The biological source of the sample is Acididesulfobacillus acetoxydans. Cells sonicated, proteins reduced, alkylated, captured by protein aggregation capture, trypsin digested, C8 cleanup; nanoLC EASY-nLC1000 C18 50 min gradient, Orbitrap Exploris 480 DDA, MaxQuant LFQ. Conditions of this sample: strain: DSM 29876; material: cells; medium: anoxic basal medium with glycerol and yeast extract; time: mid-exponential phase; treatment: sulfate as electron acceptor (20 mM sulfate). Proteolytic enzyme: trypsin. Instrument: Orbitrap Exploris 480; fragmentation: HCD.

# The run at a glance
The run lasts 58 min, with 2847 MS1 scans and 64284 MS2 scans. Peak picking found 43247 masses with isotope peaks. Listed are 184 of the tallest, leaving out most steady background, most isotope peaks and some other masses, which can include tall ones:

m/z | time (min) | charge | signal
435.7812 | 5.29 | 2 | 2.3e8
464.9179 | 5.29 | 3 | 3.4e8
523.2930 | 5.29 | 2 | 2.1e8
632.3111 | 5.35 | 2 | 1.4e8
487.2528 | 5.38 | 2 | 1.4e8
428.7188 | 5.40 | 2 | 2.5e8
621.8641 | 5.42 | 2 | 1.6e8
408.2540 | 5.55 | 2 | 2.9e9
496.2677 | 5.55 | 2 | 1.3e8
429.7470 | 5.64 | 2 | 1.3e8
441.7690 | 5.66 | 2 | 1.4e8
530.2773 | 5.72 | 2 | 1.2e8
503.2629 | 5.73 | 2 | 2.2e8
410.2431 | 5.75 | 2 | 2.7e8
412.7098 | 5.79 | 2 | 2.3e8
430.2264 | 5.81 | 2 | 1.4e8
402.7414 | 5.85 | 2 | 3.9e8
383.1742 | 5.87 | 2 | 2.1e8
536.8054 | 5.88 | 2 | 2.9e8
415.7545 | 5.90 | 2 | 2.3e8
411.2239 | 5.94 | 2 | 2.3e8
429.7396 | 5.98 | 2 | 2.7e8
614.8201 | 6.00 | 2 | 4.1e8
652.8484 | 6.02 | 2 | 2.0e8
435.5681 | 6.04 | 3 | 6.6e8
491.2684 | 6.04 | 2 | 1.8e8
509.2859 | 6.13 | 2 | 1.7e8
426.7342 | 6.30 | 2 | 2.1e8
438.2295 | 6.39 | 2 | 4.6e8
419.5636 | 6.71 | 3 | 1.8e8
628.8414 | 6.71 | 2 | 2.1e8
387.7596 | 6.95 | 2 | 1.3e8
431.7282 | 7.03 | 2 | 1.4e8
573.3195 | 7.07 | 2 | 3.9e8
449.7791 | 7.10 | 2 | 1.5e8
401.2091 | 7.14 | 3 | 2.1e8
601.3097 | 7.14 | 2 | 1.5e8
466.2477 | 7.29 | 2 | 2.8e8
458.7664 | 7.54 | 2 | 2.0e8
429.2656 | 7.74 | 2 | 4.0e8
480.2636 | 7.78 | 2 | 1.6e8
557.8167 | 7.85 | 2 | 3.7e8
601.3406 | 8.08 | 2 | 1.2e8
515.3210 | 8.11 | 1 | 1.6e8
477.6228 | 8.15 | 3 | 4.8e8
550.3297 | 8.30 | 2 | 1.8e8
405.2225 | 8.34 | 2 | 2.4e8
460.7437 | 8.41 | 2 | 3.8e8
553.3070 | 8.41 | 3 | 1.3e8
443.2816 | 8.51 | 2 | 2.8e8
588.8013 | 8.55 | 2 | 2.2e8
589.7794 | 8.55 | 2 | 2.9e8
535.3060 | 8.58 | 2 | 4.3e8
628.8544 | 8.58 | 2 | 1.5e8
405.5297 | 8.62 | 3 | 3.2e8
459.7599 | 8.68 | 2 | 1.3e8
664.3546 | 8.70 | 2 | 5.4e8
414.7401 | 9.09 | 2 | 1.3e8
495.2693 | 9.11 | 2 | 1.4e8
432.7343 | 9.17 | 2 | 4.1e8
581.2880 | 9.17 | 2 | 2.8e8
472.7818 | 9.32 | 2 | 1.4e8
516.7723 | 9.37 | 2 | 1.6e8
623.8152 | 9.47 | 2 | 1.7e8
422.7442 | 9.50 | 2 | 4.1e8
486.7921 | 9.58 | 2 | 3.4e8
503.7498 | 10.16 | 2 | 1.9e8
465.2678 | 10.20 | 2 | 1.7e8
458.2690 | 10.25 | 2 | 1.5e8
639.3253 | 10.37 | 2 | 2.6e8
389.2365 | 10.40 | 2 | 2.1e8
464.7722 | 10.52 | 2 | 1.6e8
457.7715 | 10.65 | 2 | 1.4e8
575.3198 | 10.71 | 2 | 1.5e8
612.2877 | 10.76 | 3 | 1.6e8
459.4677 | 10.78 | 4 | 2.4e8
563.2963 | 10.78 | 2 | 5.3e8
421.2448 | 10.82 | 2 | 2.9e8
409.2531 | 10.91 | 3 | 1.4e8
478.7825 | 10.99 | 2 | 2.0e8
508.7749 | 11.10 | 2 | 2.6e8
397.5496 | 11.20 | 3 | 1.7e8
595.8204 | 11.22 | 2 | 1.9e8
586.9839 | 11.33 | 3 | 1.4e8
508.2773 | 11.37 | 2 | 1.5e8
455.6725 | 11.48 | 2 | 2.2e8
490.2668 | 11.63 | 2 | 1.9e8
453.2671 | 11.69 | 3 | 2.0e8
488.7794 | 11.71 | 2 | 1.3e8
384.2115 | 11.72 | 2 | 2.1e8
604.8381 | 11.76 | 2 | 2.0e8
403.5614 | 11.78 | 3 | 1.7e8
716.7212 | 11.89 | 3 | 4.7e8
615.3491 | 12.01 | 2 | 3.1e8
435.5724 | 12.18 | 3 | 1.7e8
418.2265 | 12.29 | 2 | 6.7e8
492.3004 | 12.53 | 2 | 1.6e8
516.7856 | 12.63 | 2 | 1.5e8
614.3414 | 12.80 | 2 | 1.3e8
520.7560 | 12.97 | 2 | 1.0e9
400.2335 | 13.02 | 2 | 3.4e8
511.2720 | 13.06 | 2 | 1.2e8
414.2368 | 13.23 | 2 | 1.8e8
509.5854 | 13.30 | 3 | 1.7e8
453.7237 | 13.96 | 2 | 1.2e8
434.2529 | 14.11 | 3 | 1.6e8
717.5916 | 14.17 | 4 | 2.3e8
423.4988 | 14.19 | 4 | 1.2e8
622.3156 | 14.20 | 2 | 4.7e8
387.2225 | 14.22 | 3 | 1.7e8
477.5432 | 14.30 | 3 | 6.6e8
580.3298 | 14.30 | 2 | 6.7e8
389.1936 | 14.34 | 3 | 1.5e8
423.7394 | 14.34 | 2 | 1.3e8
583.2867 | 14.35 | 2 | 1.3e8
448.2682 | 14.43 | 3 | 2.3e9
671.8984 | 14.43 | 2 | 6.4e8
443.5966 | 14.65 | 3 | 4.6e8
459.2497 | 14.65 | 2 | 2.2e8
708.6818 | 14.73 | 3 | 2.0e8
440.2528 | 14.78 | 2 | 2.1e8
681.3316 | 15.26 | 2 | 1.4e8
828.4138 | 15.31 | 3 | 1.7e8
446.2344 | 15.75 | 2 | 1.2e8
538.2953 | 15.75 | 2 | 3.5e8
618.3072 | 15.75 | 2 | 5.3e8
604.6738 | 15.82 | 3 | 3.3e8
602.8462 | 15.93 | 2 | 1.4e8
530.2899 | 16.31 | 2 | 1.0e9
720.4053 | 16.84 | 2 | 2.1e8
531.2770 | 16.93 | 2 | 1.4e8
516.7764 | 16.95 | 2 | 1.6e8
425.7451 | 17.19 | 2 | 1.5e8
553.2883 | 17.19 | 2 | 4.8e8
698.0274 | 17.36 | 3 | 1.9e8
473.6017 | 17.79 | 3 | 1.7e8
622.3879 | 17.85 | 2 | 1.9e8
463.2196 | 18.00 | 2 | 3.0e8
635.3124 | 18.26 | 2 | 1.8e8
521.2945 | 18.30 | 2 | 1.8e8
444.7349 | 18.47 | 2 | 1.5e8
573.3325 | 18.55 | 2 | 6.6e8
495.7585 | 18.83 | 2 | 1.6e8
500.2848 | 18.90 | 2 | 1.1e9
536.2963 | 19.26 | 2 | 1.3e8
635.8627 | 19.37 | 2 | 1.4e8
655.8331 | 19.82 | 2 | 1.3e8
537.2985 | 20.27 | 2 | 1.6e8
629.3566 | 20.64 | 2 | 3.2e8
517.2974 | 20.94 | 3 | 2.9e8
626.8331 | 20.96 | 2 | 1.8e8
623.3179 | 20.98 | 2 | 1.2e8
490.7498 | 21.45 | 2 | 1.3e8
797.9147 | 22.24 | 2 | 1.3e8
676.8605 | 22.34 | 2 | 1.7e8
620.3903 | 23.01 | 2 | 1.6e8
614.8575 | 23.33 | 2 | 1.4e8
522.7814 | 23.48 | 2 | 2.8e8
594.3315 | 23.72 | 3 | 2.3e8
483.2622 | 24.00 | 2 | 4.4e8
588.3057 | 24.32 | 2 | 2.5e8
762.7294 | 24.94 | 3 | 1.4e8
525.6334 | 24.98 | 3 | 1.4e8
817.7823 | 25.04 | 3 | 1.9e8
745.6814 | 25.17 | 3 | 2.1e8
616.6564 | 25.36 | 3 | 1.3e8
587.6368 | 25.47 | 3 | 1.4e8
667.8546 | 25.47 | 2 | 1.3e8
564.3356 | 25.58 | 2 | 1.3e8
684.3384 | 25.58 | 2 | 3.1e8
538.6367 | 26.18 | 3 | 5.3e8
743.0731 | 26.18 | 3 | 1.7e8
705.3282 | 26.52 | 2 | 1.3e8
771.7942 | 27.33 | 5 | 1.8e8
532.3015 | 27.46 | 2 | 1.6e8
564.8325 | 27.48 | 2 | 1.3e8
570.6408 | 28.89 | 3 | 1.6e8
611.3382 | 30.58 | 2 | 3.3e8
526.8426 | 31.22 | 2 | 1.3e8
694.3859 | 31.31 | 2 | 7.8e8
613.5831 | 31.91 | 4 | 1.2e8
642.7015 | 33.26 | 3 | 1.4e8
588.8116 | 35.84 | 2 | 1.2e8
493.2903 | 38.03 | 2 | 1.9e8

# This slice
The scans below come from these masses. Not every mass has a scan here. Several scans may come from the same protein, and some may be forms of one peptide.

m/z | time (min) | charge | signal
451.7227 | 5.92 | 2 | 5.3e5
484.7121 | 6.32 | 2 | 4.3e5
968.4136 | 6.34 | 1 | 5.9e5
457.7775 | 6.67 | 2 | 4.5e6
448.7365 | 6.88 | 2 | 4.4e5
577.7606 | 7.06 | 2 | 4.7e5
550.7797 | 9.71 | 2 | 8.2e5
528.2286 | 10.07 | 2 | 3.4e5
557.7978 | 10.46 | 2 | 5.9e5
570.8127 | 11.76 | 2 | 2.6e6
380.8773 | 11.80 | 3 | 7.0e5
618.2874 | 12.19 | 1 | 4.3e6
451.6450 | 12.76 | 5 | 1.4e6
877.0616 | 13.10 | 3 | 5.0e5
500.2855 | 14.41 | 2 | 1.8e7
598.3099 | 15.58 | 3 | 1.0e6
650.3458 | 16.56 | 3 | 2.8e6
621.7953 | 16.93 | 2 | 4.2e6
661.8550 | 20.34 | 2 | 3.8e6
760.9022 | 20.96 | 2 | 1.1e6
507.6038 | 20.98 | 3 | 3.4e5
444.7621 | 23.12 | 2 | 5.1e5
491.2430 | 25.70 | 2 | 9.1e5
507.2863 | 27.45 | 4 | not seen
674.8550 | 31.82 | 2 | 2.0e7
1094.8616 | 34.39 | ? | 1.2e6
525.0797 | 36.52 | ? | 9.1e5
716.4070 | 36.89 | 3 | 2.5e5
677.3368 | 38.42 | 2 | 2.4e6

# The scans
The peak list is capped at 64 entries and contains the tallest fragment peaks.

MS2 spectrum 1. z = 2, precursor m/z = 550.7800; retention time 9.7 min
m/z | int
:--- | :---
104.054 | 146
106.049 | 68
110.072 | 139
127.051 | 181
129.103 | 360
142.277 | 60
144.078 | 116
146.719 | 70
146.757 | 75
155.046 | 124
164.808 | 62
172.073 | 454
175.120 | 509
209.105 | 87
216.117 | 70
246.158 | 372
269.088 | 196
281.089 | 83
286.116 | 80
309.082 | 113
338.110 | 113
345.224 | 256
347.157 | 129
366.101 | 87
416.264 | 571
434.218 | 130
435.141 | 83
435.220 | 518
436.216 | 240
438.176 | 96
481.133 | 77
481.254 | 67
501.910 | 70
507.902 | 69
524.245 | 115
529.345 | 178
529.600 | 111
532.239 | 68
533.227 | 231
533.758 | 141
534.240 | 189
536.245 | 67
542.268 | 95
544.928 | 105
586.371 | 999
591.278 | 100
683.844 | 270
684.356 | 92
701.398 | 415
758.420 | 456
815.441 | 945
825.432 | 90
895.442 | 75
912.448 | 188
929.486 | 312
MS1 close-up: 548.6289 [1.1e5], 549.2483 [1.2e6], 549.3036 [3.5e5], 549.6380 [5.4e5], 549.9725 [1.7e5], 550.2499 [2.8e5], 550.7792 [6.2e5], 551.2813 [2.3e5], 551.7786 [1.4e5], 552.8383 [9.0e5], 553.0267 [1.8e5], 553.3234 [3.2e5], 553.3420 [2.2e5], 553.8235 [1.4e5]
Top hit: GNNGGDGLAVAR - near certain
Peak identities: 144.078 a2, 155.046 b2-17, 172.073 b2, 175.120 y1, 246.158 y2, 269.088 b3-17, 286.116 b3, 345.224 y3, 416.264 y4, 529.345 y5, 542.268 precursor-17(2+), 586.371 y6, 701.398 y7, 758.420 y8, 815.441 y9, 929.486 y10

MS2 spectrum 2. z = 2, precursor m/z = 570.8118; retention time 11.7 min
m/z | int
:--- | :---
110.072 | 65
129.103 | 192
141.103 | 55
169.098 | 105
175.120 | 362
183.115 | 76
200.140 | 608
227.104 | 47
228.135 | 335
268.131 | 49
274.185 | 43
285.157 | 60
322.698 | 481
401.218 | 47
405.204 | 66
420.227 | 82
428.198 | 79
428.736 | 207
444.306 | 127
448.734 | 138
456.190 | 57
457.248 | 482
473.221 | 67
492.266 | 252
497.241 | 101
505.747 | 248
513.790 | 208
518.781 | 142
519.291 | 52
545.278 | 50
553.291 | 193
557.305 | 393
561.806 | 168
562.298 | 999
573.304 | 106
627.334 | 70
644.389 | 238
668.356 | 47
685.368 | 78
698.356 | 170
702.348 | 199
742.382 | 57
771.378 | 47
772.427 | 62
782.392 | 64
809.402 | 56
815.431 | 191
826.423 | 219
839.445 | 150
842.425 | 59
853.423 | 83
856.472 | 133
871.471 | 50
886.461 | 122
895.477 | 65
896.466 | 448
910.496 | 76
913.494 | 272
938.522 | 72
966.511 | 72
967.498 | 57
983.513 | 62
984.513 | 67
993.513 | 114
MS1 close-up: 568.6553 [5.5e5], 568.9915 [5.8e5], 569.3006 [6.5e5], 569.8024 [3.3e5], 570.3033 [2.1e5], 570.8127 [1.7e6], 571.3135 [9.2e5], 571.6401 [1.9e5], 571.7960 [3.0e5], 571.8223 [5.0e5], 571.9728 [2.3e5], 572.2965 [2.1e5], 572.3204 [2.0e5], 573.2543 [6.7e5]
Top hit: NLGPDAERLR - near certain
Peak identities: 175.120 y1, 200.140 a2, 228.135 b2, 268.131 b3-17, 285.157 b3, 322.698 y5(2+), 420.227 y7-17(2+), 428.736 y7(2+), 444.306 y3, 448.734 y8-17(2+), 457.248 y8(2+), 497.241 b5, 513.790 y9(2+), 561.806 precursor-18(2+), 562.298 precursor-17(2+), 644.389 y5, 742.382 y6-17, 839.445 y7-17, 853.423 b8, 856.472 y7, 895.477 y8-18, 896.466 y8-17, 913.494 y8, 966.511 b9

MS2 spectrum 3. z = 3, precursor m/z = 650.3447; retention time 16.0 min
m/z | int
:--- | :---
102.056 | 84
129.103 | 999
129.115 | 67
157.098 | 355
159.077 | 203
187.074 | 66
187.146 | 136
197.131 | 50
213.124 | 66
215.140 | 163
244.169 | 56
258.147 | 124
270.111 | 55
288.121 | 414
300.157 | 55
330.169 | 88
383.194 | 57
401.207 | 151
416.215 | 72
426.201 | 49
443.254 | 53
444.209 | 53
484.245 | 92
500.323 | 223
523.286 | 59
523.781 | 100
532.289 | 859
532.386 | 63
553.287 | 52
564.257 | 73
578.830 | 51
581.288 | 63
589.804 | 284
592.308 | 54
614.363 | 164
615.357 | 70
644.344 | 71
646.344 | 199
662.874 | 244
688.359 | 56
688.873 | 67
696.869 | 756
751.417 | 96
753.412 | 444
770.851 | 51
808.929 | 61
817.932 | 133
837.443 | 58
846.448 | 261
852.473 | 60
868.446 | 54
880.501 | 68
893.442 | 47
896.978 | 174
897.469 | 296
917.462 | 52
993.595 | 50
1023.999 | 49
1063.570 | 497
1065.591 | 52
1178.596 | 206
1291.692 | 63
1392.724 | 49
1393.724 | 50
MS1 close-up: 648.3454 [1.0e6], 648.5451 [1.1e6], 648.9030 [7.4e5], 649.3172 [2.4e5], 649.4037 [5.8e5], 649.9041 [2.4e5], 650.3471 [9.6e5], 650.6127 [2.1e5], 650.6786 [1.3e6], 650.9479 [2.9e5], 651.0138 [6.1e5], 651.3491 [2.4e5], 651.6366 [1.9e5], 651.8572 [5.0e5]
Top hit: GVTGEITIDPNTHNPQKK - near certain
Peak identities: 102.056 imm(E), 129.103 a2, 157.098 b2, 159.077 internal TG, 187.074 internal GE, 187.146 internal IT-28, 197.131 internal IT-18, 215.140 internal IT, 258.147 b3, 270.111 internal TGE-18, 288.121 internal TGE, 300.157 internal GEI, 330.169 internal TID, 401.207 internal TGEI, 416.215 a5, 426.201 b5-18, 443.254 internal ITID, 444.209 b5, 500.323 y4, 523.286 y9-18(2+), 523.781 y9-17(2+), 532.289 y9(2+), 564.257 internal PNTHN, 581.288 y10-17(2+), 589.804 y10(2+), 614.363 y5, 644.344 precursor-18(3+), 646.344 y11(2+), 688.359 y12-17(2+), 696.869 y12(2+), 751.417 y6, 753.412 y13(2+), 808.929 y14-18(2+), 817.932 y14(2+), 837.443 y15-18(2+), 846.448 y15(2+), 852.473 y7, 868.446 b9-18, 893.442 b17-17(2+), 896.978 y16(2+), 1063.570 y9, 1178.596 y10, 1291.692 y11, 1392.724 y12, 1393.724 y12 iso1

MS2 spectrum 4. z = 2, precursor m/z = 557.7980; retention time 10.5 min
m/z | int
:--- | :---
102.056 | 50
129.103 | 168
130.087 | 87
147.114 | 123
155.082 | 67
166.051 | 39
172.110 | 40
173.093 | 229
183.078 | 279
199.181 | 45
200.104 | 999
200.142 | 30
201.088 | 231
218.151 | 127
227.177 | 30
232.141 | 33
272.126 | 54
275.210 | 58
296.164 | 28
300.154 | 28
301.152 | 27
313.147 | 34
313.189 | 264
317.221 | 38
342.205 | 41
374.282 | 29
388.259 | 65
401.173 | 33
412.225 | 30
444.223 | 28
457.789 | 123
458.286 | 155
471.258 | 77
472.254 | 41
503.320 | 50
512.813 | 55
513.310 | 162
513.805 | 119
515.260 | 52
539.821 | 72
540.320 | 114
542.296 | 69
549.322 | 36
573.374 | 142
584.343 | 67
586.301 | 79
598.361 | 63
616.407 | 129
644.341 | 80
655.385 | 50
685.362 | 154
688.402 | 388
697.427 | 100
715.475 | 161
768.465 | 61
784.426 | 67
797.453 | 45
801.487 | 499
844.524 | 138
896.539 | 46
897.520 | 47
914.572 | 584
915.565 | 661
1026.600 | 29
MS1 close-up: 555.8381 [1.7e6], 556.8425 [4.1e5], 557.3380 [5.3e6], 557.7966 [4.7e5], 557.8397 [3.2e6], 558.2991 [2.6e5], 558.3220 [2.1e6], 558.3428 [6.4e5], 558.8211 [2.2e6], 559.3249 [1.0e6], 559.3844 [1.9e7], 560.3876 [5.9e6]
Top hit: GATTVVAAPDGR - very likely
Peak identities: 232.141 y2, 313.147 b4-18, 412.225 b5-18, 444.223 y4, 515.260 y5, 586.301 y6, 685.362 y7, 784.426 y8
Likely co-fragmented peptide: AQLLDGKAVAK [z=2] - 147.114 y1, 200.104 b2, 218.151 y2, 313.189 b3, 317.221 y3, 388.259 y4, 573.374 y6, 688.402 y7, 797.453 b8, 801.487 y8, 914.572 y9

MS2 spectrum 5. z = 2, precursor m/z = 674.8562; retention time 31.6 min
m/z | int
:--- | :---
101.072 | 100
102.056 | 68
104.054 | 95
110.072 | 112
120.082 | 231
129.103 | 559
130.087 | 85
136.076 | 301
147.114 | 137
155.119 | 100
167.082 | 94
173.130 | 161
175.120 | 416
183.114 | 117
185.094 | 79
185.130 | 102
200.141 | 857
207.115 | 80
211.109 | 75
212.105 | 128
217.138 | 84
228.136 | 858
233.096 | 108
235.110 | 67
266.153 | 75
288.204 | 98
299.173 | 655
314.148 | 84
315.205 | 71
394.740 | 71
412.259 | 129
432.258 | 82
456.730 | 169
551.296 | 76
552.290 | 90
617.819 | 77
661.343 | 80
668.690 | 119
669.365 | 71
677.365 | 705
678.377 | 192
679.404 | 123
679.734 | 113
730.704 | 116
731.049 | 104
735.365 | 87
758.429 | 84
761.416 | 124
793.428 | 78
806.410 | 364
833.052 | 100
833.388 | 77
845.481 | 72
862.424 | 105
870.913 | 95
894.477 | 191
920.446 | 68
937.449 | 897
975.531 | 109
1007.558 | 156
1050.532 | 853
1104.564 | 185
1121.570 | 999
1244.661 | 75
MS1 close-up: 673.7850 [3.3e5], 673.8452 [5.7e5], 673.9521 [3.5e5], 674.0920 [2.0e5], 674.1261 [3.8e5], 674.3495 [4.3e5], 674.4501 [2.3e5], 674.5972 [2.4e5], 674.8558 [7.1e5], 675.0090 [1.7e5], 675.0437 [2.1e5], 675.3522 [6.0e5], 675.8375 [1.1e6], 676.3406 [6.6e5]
Top hit: NLALMEPYLER - near certain
Peak identities: 102.056 imm(E), 104.054 imm(M), 136.076 imm(Y), 175.120 y1, 185.130 internal LA, 200.141 a2, 211.109 b2-17, 228.136 b2, 299.173 b3, 412.259 b4, 552.290 y9-18(2+), 677.365 y5, 806.410 y6, 937.449 y7, 1050.532 y8, 1121.570 y9

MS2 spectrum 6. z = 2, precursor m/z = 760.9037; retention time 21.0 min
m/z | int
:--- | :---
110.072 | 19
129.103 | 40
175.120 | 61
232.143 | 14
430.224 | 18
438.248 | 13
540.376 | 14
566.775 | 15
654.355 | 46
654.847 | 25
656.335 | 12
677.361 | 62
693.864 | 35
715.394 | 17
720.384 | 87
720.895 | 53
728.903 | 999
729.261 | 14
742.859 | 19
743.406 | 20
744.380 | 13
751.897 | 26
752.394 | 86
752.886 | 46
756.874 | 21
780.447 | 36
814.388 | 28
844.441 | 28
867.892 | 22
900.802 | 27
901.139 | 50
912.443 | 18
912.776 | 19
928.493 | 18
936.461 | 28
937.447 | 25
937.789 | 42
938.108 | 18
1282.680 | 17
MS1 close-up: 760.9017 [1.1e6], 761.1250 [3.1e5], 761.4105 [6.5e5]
Top hit: RNLALM(ox)EPYLER - very likely
Peak identities: 175.120 y1, 438.248 b4-17, 677.361 y5, 715.394 b6, 728.903 precursor-64(2+), 751.897 precursor-18(2+), 752.394 precursor-17(2+), 844.441 b7, 1282.680 b11-64

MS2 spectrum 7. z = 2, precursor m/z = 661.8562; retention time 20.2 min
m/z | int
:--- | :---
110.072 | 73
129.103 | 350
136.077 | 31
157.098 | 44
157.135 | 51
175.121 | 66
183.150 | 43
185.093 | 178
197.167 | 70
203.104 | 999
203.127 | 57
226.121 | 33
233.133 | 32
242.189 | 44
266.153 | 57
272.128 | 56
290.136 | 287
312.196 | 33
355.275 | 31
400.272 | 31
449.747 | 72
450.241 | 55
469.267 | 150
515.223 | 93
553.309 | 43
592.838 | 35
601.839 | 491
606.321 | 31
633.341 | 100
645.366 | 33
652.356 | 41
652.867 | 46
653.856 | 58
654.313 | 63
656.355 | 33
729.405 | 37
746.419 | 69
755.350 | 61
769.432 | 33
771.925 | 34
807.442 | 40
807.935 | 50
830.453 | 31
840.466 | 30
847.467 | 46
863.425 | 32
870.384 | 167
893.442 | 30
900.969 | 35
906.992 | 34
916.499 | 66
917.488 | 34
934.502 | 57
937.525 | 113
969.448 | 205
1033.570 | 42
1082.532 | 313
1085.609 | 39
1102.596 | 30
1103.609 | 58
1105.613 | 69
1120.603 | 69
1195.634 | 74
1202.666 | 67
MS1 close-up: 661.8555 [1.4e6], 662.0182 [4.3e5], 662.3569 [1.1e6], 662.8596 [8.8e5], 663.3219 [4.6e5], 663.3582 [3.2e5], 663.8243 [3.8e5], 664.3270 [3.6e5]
Top hit: NGKGIYLTSVSPS - near certain
Peak identities: 136.077 imm(Y), 185.093 y2-18, 203.104 y2, 272.128 y3-18, 290.136 y3, 633.341 b6, 746.419 b7, 830.453 b8-17, 847.467 b8, 916.499 b9-18, 934.502 b9, 1033.570 b10, 1102.596 b11-18, 1120.603 b11

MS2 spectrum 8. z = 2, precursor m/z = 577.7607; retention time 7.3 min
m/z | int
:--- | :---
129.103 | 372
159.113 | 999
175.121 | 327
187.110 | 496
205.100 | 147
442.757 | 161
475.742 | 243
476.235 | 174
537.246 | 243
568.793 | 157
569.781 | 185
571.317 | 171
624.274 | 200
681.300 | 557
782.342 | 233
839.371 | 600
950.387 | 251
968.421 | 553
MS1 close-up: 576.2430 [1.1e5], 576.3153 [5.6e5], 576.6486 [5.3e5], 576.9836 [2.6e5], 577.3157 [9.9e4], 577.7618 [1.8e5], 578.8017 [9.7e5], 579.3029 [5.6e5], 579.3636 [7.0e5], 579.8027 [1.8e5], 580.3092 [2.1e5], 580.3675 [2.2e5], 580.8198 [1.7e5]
Top hit: SVEGTGSSSMGR - near certain
Peak identities: 159.113 a2, 175.121 y1, 187.110 b2, 537.246 y5, 624.274 y6, 681.300 y7, 782.342 y8, 839.371 y9, 950.387 y10-18, 968.421 y10

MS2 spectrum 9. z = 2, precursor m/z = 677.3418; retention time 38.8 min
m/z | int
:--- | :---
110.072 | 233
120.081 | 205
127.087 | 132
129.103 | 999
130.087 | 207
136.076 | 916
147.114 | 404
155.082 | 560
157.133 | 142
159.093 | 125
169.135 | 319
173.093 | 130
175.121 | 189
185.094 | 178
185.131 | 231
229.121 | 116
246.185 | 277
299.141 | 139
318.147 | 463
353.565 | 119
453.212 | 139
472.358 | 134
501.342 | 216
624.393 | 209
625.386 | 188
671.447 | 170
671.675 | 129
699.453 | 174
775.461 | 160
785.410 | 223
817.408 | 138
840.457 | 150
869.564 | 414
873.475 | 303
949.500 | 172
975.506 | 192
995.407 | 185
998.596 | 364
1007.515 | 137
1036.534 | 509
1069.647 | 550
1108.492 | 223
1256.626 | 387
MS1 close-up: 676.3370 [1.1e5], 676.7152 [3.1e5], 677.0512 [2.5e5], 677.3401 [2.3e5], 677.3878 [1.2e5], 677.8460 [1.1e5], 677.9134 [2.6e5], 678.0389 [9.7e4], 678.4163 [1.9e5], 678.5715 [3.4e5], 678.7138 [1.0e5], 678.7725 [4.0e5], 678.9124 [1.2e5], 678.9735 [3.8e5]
Top hit: PGYYNDDGLIVK - near certain
Peak identities: 127.087 a2, 129.103 y1-18, 130.087 y1-17, 136.076 imm(Y), 147.114 y1, 155.082 b2, 246.185 y2, 318.147 b3, 472.358 y4, 873.475 y8, 995.407 b9, 1036.534 y9, 1108.492 b10, 1256.626 y11

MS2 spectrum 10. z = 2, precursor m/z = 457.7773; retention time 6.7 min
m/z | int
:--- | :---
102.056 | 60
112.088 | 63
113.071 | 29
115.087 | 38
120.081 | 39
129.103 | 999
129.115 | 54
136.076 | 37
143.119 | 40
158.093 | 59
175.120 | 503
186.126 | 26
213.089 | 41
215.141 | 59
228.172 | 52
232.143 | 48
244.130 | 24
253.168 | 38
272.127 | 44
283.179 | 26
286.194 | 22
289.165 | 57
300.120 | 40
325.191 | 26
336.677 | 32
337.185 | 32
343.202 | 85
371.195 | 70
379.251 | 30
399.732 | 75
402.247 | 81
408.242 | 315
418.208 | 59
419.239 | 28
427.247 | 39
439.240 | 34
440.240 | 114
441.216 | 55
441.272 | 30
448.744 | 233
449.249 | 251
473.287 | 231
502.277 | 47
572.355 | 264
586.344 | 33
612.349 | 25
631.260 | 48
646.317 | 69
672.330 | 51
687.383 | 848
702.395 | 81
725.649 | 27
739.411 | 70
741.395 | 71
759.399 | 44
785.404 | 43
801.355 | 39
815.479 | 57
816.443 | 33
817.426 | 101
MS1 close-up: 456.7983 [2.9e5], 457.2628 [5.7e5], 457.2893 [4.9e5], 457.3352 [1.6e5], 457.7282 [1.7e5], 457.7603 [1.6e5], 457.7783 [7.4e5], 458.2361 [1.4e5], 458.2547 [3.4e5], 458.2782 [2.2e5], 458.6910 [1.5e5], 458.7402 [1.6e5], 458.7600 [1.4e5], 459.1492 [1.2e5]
Top hit: VKDVAIGGR - near certain
Peak identities: 112.088 imm(R-17), 129.115 imm(R), 158.093 y1-17, 175.120 y1, 228.172 b2, 232.143 y2, 244.130 internal KD, 289.165 y3, 325.191 b3-18, 343.202 b3, 399.732 y8-17(2+), 402.247 y4, 408.242 y8(2+), 473.287 y5, 572.355 y6, 687.383 y7, 815.479 y8

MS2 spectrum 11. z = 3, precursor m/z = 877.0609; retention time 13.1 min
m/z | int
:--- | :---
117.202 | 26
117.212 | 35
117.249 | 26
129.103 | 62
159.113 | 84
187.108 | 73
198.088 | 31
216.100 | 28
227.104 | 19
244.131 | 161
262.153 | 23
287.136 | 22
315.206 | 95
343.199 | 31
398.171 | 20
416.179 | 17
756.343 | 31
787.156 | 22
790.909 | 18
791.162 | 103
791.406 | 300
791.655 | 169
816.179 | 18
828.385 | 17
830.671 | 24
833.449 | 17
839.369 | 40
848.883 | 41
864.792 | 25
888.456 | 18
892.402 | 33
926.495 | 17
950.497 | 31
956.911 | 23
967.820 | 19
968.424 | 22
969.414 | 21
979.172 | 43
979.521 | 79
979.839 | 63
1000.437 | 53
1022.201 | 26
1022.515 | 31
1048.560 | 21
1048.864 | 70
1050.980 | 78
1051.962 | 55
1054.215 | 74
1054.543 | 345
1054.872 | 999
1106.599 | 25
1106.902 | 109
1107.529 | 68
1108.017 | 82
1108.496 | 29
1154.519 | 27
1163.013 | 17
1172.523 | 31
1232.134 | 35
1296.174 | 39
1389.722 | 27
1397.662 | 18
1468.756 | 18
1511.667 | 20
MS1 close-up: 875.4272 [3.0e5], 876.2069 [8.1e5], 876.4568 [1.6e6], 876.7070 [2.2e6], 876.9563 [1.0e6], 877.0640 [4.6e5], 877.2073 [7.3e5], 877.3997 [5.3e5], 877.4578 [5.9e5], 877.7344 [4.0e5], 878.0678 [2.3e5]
Top hit: GSAAELTSESGQN(deam)GGKSVEGTGSSSMGR - very likely
Peak identities: 198.088 b3-18, 216.100 b3, 287.136 b4, 398.171 b5-18, 416.179 b5, 756.343 y16(2+), 828.385 b9-18, 839.369 y9, 848.883 y18(2+), 892.402 y19(2+), 956.911 y20(2+), 968.424 y10, 1000.437 y21(2+), 1154.519 y12, 1163.013 y24-18(2+), 1511.667 y16

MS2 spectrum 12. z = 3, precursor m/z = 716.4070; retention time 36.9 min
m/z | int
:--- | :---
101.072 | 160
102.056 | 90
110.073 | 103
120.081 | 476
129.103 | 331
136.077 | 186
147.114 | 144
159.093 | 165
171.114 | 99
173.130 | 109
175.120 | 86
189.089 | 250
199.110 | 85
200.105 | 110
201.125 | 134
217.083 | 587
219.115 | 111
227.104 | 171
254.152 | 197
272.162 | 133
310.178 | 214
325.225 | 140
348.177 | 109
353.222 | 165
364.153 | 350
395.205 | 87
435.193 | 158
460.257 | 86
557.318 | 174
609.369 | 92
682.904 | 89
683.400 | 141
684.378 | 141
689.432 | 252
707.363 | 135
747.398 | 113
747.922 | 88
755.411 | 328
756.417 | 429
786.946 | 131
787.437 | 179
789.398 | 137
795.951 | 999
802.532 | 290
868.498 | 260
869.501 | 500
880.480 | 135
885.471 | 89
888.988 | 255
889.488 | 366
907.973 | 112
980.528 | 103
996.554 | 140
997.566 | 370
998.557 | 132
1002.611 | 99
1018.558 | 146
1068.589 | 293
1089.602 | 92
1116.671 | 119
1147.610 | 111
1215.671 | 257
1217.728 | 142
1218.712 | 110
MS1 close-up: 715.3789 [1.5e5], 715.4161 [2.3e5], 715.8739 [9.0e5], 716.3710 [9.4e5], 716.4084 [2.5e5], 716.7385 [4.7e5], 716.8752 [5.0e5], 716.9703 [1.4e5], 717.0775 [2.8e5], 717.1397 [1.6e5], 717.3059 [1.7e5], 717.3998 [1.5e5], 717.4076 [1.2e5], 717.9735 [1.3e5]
Top hit: LGTVWPEFTNTVLATKLTR - near certain
Peak identities: 102.056 imm(E), 120.081 imm(F), 159.093 imm(W), 171.114 b2, 175.120 y1, 254.152 b3-18, 272.162 b3, 353.222 b4-18, 557.318 b5, 609.369 y11(2+), 682.904 y12(2+), 683.400 y12(2+) iso1, 689.432 y6, 786.946 y14-18(2+), 787.437 y14-17(2+), 795.951 y14(2+), 802.532 y7, 880.480 y15-17(2+), 888.988 y15(2+), 889.488 y15(2+) iso1, 980.528 y17-17(2+), 1116.671 y10, 1217.728 y11
Likely co-fragmented peptide: SEFAQLAQFVYK [z=2] - 147.114 y1, 217.083 b2, 310.178 y2, 364.153 b3, 435.193 b4, 684.378 y5, 755.411 y6, 868.498 y7, 996.554 y8

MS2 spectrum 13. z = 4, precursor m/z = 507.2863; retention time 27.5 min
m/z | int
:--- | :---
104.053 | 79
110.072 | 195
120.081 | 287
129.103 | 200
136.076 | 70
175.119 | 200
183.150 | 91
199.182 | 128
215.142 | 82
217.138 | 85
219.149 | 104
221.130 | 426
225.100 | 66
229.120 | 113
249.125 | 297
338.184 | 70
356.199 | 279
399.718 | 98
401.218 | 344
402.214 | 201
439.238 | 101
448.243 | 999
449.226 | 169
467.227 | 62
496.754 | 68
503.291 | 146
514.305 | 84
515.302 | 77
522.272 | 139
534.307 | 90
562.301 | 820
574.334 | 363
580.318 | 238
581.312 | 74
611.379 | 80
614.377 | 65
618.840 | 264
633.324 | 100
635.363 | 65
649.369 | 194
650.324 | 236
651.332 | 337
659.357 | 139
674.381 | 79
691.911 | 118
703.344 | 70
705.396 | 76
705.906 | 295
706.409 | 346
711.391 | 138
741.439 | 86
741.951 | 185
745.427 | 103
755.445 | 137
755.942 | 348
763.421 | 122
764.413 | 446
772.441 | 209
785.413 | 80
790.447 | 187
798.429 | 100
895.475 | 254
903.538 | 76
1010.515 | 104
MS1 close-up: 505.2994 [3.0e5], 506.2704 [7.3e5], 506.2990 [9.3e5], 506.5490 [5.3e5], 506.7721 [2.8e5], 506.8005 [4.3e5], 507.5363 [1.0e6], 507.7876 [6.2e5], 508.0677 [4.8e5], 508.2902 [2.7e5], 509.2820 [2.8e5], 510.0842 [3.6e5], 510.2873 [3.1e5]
Top hit: ELSHLPILIDPSHATGVAR - near certain
Peak identities: 110.072 imm(H), 175.119 y1, 215.142 a2, 225.100 internal SH, 229.120 internal ID, 338.184 internal LSH, 356.199 y7(2+), 399.718 y8(2+), 439.238 y9-18(2+), 448.243 y9(2+), 467.227 b4, 496.754 y10-18(2+), 503.291 y5, 562.301 y11(2+), 574.334 y6, 580.318 b5, 618.840 y12(2+), 649.369 b12-18(2+), 659.357 b6-18, 711.391 y7, 772.441 b7-18, 790.447 b7, 798.429 y8, 895.475 y9, 903.538 b8, 1010.515 y10

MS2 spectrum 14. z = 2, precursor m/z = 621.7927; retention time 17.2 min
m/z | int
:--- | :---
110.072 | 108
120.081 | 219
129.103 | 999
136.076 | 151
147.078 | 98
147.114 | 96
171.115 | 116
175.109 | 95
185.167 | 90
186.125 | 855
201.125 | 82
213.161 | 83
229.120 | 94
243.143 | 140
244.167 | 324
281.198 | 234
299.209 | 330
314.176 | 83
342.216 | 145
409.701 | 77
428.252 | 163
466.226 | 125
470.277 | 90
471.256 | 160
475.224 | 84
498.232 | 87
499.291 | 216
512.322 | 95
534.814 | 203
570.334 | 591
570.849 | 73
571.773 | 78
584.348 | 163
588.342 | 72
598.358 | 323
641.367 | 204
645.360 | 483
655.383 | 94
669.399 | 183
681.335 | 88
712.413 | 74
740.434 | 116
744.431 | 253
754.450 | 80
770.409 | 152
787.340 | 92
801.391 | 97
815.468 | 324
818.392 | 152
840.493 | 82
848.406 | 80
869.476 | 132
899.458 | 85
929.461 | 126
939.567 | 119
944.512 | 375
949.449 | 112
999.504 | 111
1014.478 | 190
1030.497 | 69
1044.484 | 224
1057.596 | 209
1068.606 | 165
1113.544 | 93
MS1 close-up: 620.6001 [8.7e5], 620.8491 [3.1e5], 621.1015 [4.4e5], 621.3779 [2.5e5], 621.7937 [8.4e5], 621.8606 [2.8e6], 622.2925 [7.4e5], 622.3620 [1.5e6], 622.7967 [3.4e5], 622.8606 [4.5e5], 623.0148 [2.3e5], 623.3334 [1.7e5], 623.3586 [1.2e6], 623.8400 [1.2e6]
Top hit: TPDQSRYTFAG - very likely
Peak identities: 120.081 imm(F), 136.076 imm(Y), 147.078 y2, 171.115 a2, 466.226 b8-18(2+), 475.224 b8(2+), 801.391 y7, 848.406 b7, 929.461 y8, 949.449 b8, 1044.484 y9
Likely co-fragmented peptide: GKIEAVGGKVEVG [z=2] - 175.109 y2, 186.125 b2, 299.209 b3, 428.252 b4, 499.291 b5, 588.342 y6, 598.358 b6, 645.360 y7, 655.383 b7, 744.431 y8, 815.468 y9, 939.567 b10, 944.512 y10, 1057.596 y11

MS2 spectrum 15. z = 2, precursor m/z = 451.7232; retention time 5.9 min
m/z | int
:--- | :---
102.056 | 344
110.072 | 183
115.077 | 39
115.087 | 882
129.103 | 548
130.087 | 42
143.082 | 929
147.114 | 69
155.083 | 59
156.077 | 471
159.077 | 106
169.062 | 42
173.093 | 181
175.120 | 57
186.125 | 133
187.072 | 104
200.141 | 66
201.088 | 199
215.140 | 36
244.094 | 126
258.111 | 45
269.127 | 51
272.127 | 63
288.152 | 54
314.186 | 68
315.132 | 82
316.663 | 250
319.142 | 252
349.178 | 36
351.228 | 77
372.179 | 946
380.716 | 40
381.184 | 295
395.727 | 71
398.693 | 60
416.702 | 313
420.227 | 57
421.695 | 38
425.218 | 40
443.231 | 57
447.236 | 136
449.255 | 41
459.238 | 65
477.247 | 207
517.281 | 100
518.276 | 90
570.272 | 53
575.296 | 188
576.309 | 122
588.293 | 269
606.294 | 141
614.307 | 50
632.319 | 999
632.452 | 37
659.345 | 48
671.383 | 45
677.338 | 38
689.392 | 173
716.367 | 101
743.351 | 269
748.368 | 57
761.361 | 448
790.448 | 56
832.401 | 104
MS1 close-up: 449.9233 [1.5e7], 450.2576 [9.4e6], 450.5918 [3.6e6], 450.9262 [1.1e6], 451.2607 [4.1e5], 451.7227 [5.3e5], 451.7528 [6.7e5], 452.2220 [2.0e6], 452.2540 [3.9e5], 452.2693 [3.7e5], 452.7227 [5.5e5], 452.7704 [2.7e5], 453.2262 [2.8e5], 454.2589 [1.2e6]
Top hit: DAGAAGDVAR - very likely
Peak identities: 159.077 a2, 169.062 b2-18, 175.120 y1, 187.072 b2, 244.094 b3, 315.132 b4, 443.231 y4-17, 517.281 y5, 659.345 y7, 716.367 y8

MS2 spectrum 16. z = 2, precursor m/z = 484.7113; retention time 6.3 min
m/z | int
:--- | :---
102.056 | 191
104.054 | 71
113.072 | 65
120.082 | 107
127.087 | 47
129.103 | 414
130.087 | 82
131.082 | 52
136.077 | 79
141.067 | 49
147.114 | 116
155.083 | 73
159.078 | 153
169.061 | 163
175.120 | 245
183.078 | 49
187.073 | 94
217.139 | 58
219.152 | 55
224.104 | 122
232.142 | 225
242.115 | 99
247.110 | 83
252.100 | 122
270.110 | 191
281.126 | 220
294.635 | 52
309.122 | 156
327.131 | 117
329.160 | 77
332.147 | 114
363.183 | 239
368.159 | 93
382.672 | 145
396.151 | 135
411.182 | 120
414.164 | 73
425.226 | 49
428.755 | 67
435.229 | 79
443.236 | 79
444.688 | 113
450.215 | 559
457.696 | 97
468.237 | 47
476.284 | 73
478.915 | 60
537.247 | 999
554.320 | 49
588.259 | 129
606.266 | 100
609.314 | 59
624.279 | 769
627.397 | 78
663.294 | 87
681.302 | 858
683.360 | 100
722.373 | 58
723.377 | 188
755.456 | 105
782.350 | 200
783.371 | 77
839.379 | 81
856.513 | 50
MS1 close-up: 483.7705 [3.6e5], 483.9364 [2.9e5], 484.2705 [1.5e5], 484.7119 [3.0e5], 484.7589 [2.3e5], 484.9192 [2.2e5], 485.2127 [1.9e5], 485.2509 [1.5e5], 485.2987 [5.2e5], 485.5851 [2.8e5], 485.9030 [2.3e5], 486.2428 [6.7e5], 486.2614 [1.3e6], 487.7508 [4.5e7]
Relative to scan 8, this peptide measures about 186.10 Da lighter. Recurring here: that scan's y1, y5, y6, y7, y8 and y9.
Top hit: EGTGSSSMGR - near certain
Peak identities: 102.056 a1, 104.054 imm(M), 159.078 a2, 169.061 b2-18, 175.120 y1, 187.073 b2, 232.142 y2, 270.110 b3-18, 327.131 b4-18, 332.147 y7-18(2+), 363.183 y3, 382.672 y8-18(2+), 411.182 y9-18(2+), 414.164 b5-18, 450.215 y4, 537.247 y5, 606.266 y6-18, 624.279 y6, 663.294 y7-18, 681.302 y7, 782.350 y8, 839.379 y9

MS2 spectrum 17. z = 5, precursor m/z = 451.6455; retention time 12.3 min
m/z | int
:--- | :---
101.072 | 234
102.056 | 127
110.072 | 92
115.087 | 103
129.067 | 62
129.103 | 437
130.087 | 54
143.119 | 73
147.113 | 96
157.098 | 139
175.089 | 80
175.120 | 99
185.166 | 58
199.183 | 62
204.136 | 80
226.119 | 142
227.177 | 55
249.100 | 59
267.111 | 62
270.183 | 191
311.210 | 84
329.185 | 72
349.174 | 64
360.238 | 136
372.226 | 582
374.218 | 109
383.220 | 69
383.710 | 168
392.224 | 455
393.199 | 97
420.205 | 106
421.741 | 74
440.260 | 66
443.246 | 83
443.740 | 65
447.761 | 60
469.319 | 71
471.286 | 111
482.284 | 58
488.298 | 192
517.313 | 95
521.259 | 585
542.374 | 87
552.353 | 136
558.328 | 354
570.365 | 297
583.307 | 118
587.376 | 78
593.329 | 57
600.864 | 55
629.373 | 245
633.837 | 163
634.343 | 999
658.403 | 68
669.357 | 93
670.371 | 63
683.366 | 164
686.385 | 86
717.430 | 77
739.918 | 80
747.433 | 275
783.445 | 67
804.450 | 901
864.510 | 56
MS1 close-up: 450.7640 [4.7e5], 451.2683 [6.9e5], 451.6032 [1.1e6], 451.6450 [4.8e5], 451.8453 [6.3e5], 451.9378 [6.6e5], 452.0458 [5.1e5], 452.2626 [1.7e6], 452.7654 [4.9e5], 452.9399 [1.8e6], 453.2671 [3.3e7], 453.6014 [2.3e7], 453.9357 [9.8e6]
Top hit: no peptide assigned

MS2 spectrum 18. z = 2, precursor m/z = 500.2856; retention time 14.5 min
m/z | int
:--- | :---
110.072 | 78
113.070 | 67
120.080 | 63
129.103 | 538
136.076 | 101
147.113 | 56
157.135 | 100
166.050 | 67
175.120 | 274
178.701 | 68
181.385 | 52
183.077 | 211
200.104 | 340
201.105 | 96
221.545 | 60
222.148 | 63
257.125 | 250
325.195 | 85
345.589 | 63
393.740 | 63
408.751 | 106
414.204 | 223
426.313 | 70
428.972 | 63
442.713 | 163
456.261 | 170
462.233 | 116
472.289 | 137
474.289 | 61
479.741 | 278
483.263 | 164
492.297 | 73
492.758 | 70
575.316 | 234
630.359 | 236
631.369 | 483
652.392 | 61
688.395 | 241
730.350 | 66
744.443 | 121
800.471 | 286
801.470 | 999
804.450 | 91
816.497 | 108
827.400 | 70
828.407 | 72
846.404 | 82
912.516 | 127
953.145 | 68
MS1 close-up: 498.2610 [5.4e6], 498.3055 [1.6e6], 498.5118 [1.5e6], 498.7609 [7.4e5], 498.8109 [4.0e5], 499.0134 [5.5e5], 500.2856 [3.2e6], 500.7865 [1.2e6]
Top hit: AQGIGTPSLR - near certain
Peak identities: 175.120 y1, 183.077 b2-17, 200.104 b2, 201.105 b2 iso1, 257.125 b3, 472.289 y4, 630.359 y6, 800.471 y8

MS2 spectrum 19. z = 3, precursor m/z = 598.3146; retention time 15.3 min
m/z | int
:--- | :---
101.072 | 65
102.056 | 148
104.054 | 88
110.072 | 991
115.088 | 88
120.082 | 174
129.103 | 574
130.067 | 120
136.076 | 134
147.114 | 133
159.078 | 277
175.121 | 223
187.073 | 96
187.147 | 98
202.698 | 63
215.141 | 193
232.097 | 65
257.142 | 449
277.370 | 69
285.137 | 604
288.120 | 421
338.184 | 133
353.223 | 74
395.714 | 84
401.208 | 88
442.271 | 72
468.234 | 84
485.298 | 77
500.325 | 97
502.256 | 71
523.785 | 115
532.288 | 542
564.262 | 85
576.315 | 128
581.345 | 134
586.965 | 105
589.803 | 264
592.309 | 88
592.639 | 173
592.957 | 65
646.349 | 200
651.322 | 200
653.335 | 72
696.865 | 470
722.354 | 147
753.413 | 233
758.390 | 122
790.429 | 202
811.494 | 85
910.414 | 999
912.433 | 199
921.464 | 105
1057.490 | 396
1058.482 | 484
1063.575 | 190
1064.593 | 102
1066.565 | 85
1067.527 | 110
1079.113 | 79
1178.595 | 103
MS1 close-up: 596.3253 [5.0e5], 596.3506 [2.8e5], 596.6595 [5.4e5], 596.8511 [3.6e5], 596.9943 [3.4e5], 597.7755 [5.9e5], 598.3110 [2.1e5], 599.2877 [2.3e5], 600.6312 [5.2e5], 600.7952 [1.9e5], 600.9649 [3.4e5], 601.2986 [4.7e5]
Against scan 3, the neutral mass is about 156.09 Da lighter. Shared peaks include scan 3's y4, y9, y9(2+), y10, y10(2+), y11(2+), y12(2+) and y13(2+). Shifted by that mass: that scan's b5 to 288.120 (b3 here).
Top hit: TGEITIDPNTHNPQKK - near certain
Peak identities: 101.072 imm(Q), 102.056 imm(E), 110.072 imm(H), 129.103 y1-18, 147.114 y1, 159.078 b2, 288.120 b3, 401.208 b4, 500.325 y4, 502.256 b5, 523.785 y9-17(2+), 532.288 y9(2+), 589.803 y10(2+), 592.309 precursor-18(3+), 592.639 precursor-17(3+), 646.349 y11(2+), 696.865 y12(2+), 753.413 y13(2+), 1063.575 y9, 1178.595 y10

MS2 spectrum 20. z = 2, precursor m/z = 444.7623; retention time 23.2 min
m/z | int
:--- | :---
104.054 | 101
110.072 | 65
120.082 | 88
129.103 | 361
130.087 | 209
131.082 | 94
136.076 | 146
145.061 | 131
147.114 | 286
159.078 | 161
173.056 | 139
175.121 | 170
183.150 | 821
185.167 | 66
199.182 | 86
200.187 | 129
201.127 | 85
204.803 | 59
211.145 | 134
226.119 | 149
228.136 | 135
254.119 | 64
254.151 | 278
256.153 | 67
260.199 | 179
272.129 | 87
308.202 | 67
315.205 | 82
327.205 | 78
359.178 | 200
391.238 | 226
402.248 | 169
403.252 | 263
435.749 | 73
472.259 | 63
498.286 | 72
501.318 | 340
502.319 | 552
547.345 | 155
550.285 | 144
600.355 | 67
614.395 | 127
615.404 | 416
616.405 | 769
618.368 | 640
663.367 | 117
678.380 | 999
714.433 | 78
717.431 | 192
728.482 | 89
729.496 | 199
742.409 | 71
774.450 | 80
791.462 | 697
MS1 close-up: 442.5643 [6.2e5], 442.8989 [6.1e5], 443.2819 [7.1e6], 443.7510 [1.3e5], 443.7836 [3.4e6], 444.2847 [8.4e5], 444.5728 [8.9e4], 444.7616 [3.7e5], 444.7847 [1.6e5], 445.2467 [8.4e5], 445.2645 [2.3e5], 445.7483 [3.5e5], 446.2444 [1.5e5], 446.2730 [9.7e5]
Top hit: PIMRPFK - near certain
Peak identities: 104.054 imm(M), 120.082 imm(F), 129.103 y1-18, 130.087 y1-17, 147.114 y1, 183.150 a2, 211.145 b2, 391.238 y3, 435.749 precursor-18(2+), 498.286 b4, 547.345 y4, 678.380 y5, 742.409 b6, 774.450 y6-17, 791.462 y6

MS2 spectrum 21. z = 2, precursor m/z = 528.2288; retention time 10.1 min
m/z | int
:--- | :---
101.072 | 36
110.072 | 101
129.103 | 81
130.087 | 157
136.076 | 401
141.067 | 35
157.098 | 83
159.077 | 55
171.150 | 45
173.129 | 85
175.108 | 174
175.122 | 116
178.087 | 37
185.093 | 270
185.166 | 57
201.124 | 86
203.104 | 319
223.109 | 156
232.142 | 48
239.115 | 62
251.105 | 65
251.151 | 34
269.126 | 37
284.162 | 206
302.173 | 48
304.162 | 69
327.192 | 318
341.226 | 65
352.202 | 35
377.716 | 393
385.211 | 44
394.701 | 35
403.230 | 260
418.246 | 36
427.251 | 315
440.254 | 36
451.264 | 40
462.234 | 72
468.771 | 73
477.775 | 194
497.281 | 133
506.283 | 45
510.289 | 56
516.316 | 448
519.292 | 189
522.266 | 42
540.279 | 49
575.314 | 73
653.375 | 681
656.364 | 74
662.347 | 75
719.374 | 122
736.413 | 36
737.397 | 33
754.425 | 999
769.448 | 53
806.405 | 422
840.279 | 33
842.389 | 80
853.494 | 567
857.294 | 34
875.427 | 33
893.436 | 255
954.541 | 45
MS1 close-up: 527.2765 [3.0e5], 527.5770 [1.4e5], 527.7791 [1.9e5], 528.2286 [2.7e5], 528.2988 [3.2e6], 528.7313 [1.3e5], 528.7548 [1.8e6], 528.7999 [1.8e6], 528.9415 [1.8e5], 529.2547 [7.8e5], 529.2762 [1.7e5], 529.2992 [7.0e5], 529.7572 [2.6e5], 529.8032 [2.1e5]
Top hit: not identified
Part of the spectrum fits: TTVTHLVER [z=2] - 203.104 b2, 302.173 b3, 304.162 y2, 403.230 y3, 516.316 y4, 540.279 b5, 653.375 y5, 754.425 y6, 853.494 y7, 954.541 y8

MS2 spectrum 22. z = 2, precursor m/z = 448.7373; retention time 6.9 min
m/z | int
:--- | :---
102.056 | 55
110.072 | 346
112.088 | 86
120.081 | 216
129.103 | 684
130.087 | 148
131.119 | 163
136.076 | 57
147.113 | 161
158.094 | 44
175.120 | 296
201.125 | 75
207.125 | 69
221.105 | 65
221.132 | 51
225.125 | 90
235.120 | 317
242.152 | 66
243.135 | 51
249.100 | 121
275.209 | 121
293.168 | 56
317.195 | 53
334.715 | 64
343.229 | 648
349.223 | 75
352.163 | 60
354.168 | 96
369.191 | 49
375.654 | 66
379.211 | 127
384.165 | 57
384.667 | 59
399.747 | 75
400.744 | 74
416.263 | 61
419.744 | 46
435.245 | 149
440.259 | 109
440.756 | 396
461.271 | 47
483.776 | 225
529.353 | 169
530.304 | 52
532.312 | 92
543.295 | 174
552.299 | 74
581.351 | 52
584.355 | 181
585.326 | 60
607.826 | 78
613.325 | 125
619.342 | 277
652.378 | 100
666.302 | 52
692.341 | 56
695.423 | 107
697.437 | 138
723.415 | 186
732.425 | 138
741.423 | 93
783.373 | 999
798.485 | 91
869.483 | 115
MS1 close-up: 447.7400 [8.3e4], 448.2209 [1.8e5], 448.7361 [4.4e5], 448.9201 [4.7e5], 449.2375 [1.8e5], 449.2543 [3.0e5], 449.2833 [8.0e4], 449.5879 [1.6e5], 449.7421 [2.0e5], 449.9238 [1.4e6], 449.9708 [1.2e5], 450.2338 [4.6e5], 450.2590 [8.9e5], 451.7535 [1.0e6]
Top hit: no peptide assigned

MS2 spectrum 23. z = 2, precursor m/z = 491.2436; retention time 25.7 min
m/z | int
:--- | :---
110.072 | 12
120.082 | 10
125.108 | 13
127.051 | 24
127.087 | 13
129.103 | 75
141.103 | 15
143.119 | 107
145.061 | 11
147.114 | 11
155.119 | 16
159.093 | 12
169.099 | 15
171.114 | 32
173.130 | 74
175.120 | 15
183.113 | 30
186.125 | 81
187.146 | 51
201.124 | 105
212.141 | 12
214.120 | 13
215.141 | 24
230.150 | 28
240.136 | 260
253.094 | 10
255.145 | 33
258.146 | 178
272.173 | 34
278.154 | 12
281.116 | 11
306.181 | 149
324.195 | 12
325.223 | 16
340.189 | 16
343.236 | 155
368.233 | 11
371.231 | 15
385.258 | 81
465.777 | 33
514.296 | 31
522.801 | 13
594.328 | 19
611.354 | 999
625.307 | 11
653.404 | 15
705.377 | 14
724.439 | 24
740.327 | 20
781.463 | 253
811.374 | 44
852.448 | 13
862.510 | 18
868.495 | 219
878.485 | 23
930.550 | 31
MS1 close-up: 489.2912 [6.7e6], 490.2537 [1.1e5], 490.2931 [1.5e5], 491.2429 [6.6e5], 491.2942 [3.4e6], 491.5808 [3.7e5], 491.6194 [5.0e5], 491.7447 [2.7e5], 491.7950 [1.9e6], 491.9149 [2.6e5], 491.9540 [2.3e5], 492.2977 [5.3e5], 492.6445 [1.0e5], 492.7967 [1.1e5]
Top hit: GLADEFMAK - very likely
Peak identities: 120.082 imm(F), 129.103 y1-18, 143.119 a2, 147.114 y1, 171.114 b2, 201.124 y2-17, 625.307 y5, 740.327 y6, 811.374 y7
Likely co-fragmented peptide: LSGLPELPR [z=2] - 175.120 y1, 258.146 b3, 272.173 y2, 371.231 b4, 385.258 y3, 611.354 y5, 724.439 y6, 781.463 y7, 868.495 y8

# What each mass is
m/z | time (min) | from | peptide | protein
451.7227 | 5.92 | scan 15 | DAGAAGDVAR | Epoxyqueuosine reductase QueG (A0A8S0WPZ7)
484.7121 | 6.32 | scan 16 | EGTGSSSMGR | 4Fe-4S ferredoxin, iron-sulphur binding, conserved site (A0A8S0X498)
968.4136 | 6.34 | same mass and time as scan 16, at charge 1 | EGTGSSSMGR | 4Fe-4S ferredoxin, iron-sulphur binding, conserved site (A0A8S0X498)
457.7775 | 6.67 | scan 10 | VKDVAIGGR | 3-deoxy-8-phosphooctulonate synthase/3-deoxy-7-phosphoheptulonate synthase (A0A8S0X1Z1)
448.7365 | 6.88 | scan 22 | not assigned | -
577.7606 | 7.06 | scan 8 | SVEGTGSSSMGR | 4Fe-4S ferredoxin, iron-sulphur binding, conserved site (A0A8S0X498)
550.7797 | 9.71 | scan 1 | GNNGGDGLAVAR | nnrE
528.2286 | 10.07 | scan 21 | not assigned | -
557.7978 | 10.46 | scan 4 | GATTVVAAPDGR | nnrE
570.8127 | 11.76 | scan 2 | NLGPDAERLR | 4Fe-4S ferredoxin, iron-sulphur binding, conserved site (A0A8S0X498)
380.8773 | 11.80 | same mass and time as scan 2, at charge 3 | NLGPDAERLR | 4Fe-4S ferredoxin, iron-sulphur binding, conserved site (A0A8S0X498)
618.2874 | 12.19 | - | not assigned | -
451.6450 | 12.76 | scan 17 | not assigned | -
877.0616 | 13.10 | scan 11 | GSAAELTSESGQN(deam)GGKSVEGTGSSSMGR | 4Fe-4S ferredoxin, iron-sulphur binding, conserved site (A0A8S0X498)
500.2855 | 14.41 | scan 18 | AQGIGTPSLR | 4Fe-4S ferredoxin, iron-sulphur binding, conserved site (A0A8S0X498)
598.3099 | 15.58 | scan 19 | TGEITIDPNTHNPQKK | Extracellular ligand-binding receptor (A0A8S0XAH4)
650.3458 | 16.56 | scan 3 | GVTGEITIDPNTHNPQKK | Extracellular ligand-binding receptor (A0A8S0XAH4)
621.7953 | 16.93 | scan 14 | TPDQSRYTFAG | 3-deoxy-8-phosphooctulonate synthase/3-deoxy-7-phosphoheptulonate synthase (A0A8S0X1Z1)
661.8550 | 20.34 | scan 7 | NGKGIYLTSVSPS | Extracellular ligand-binding receptor (A0A8S0XAH4)
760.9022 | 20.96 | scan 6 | RNLALM(ox)EPYLER | 4Fe-4S ferredoxin, iron-sulphur binding, conserved site (A0A8S0X498)
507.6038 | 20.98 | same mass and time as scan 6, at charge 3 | RNLALM(ox)EPYLER | 4Fe-4S ferredoxin, iron-sulphur binding, conserved site (A0A8S0X498)
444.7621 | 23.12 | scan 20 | PIMRPFK | 3-deoxy-8-phosphooctulonate synthase/3-deoxy-7-phosphoheptulonate synthase (A0A8S0X1Z1)
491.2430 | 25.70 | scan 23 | GLADEFMAK | FAD dependent oxidoreductase (A0A8S0W4I1)
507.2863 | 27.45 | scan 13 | ELSHLPILIDPSHATGVAR | 3-deoxy-8-phosphooctulonate synthase/3-deoxy-7-phosphoheptulonate synthase (A0A8S0X1Z1)
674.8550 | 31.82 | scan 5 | NLALMEPYLER | 4Fe-4S ferredoxin, iron-sulphur binding, conserved site (A0A8S0X498)
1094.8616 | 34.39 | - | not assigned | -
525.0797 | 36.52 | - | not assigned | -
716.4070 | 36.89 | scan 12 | LGTVWPEFTNTVLATKLTR | 4Fe-4S ferredoxin, iron-sulphur binding, conserved site (A0A8S0X498)
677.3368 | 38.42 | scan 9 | PGYYNDDGLIVK | Extracellular ligand-binding receptor (A0A8S0XAH4)

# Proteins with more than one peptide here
- Scans 1 and 4: 2 peptides of Bifunctional NAD(P)H-hydrate repair enzyme (nnrE, A0A8S0Y2D9). These scans cover residues 63-74 and 430-441 of its 528 residues.
- Scans 2, 5, 6, 8, 11, 12, 16 and 18: 8 peptides of 4Fe-4S ferredoxin, iron-sulphur binding, conserved site (DEACI_1303, A0A8S0X498). These scans cover residues 64-73, 142-160, 187-214, 288-299 and 370-379 of its 472 residues.
- Scans 3, 7, 9 and 19: 4 peptides of Extracellular ligand-binding receptor (DEACI_0435, A0A8S0XAH4). These scans cover residues 239-250, 353-370 and 378-390 of its 390 residues.
- Scans 10, 13, 14 and 20: 4 peptides of 3-deoxy-8-phosphooctulonate synthase/3-deoxy-7-phosphoheptulonate synthase (DEACI_3137, A0A8S0X1Z1). These scans cover residues 64-70, 85-93, 260-278 and 342-352 of its 352 residues.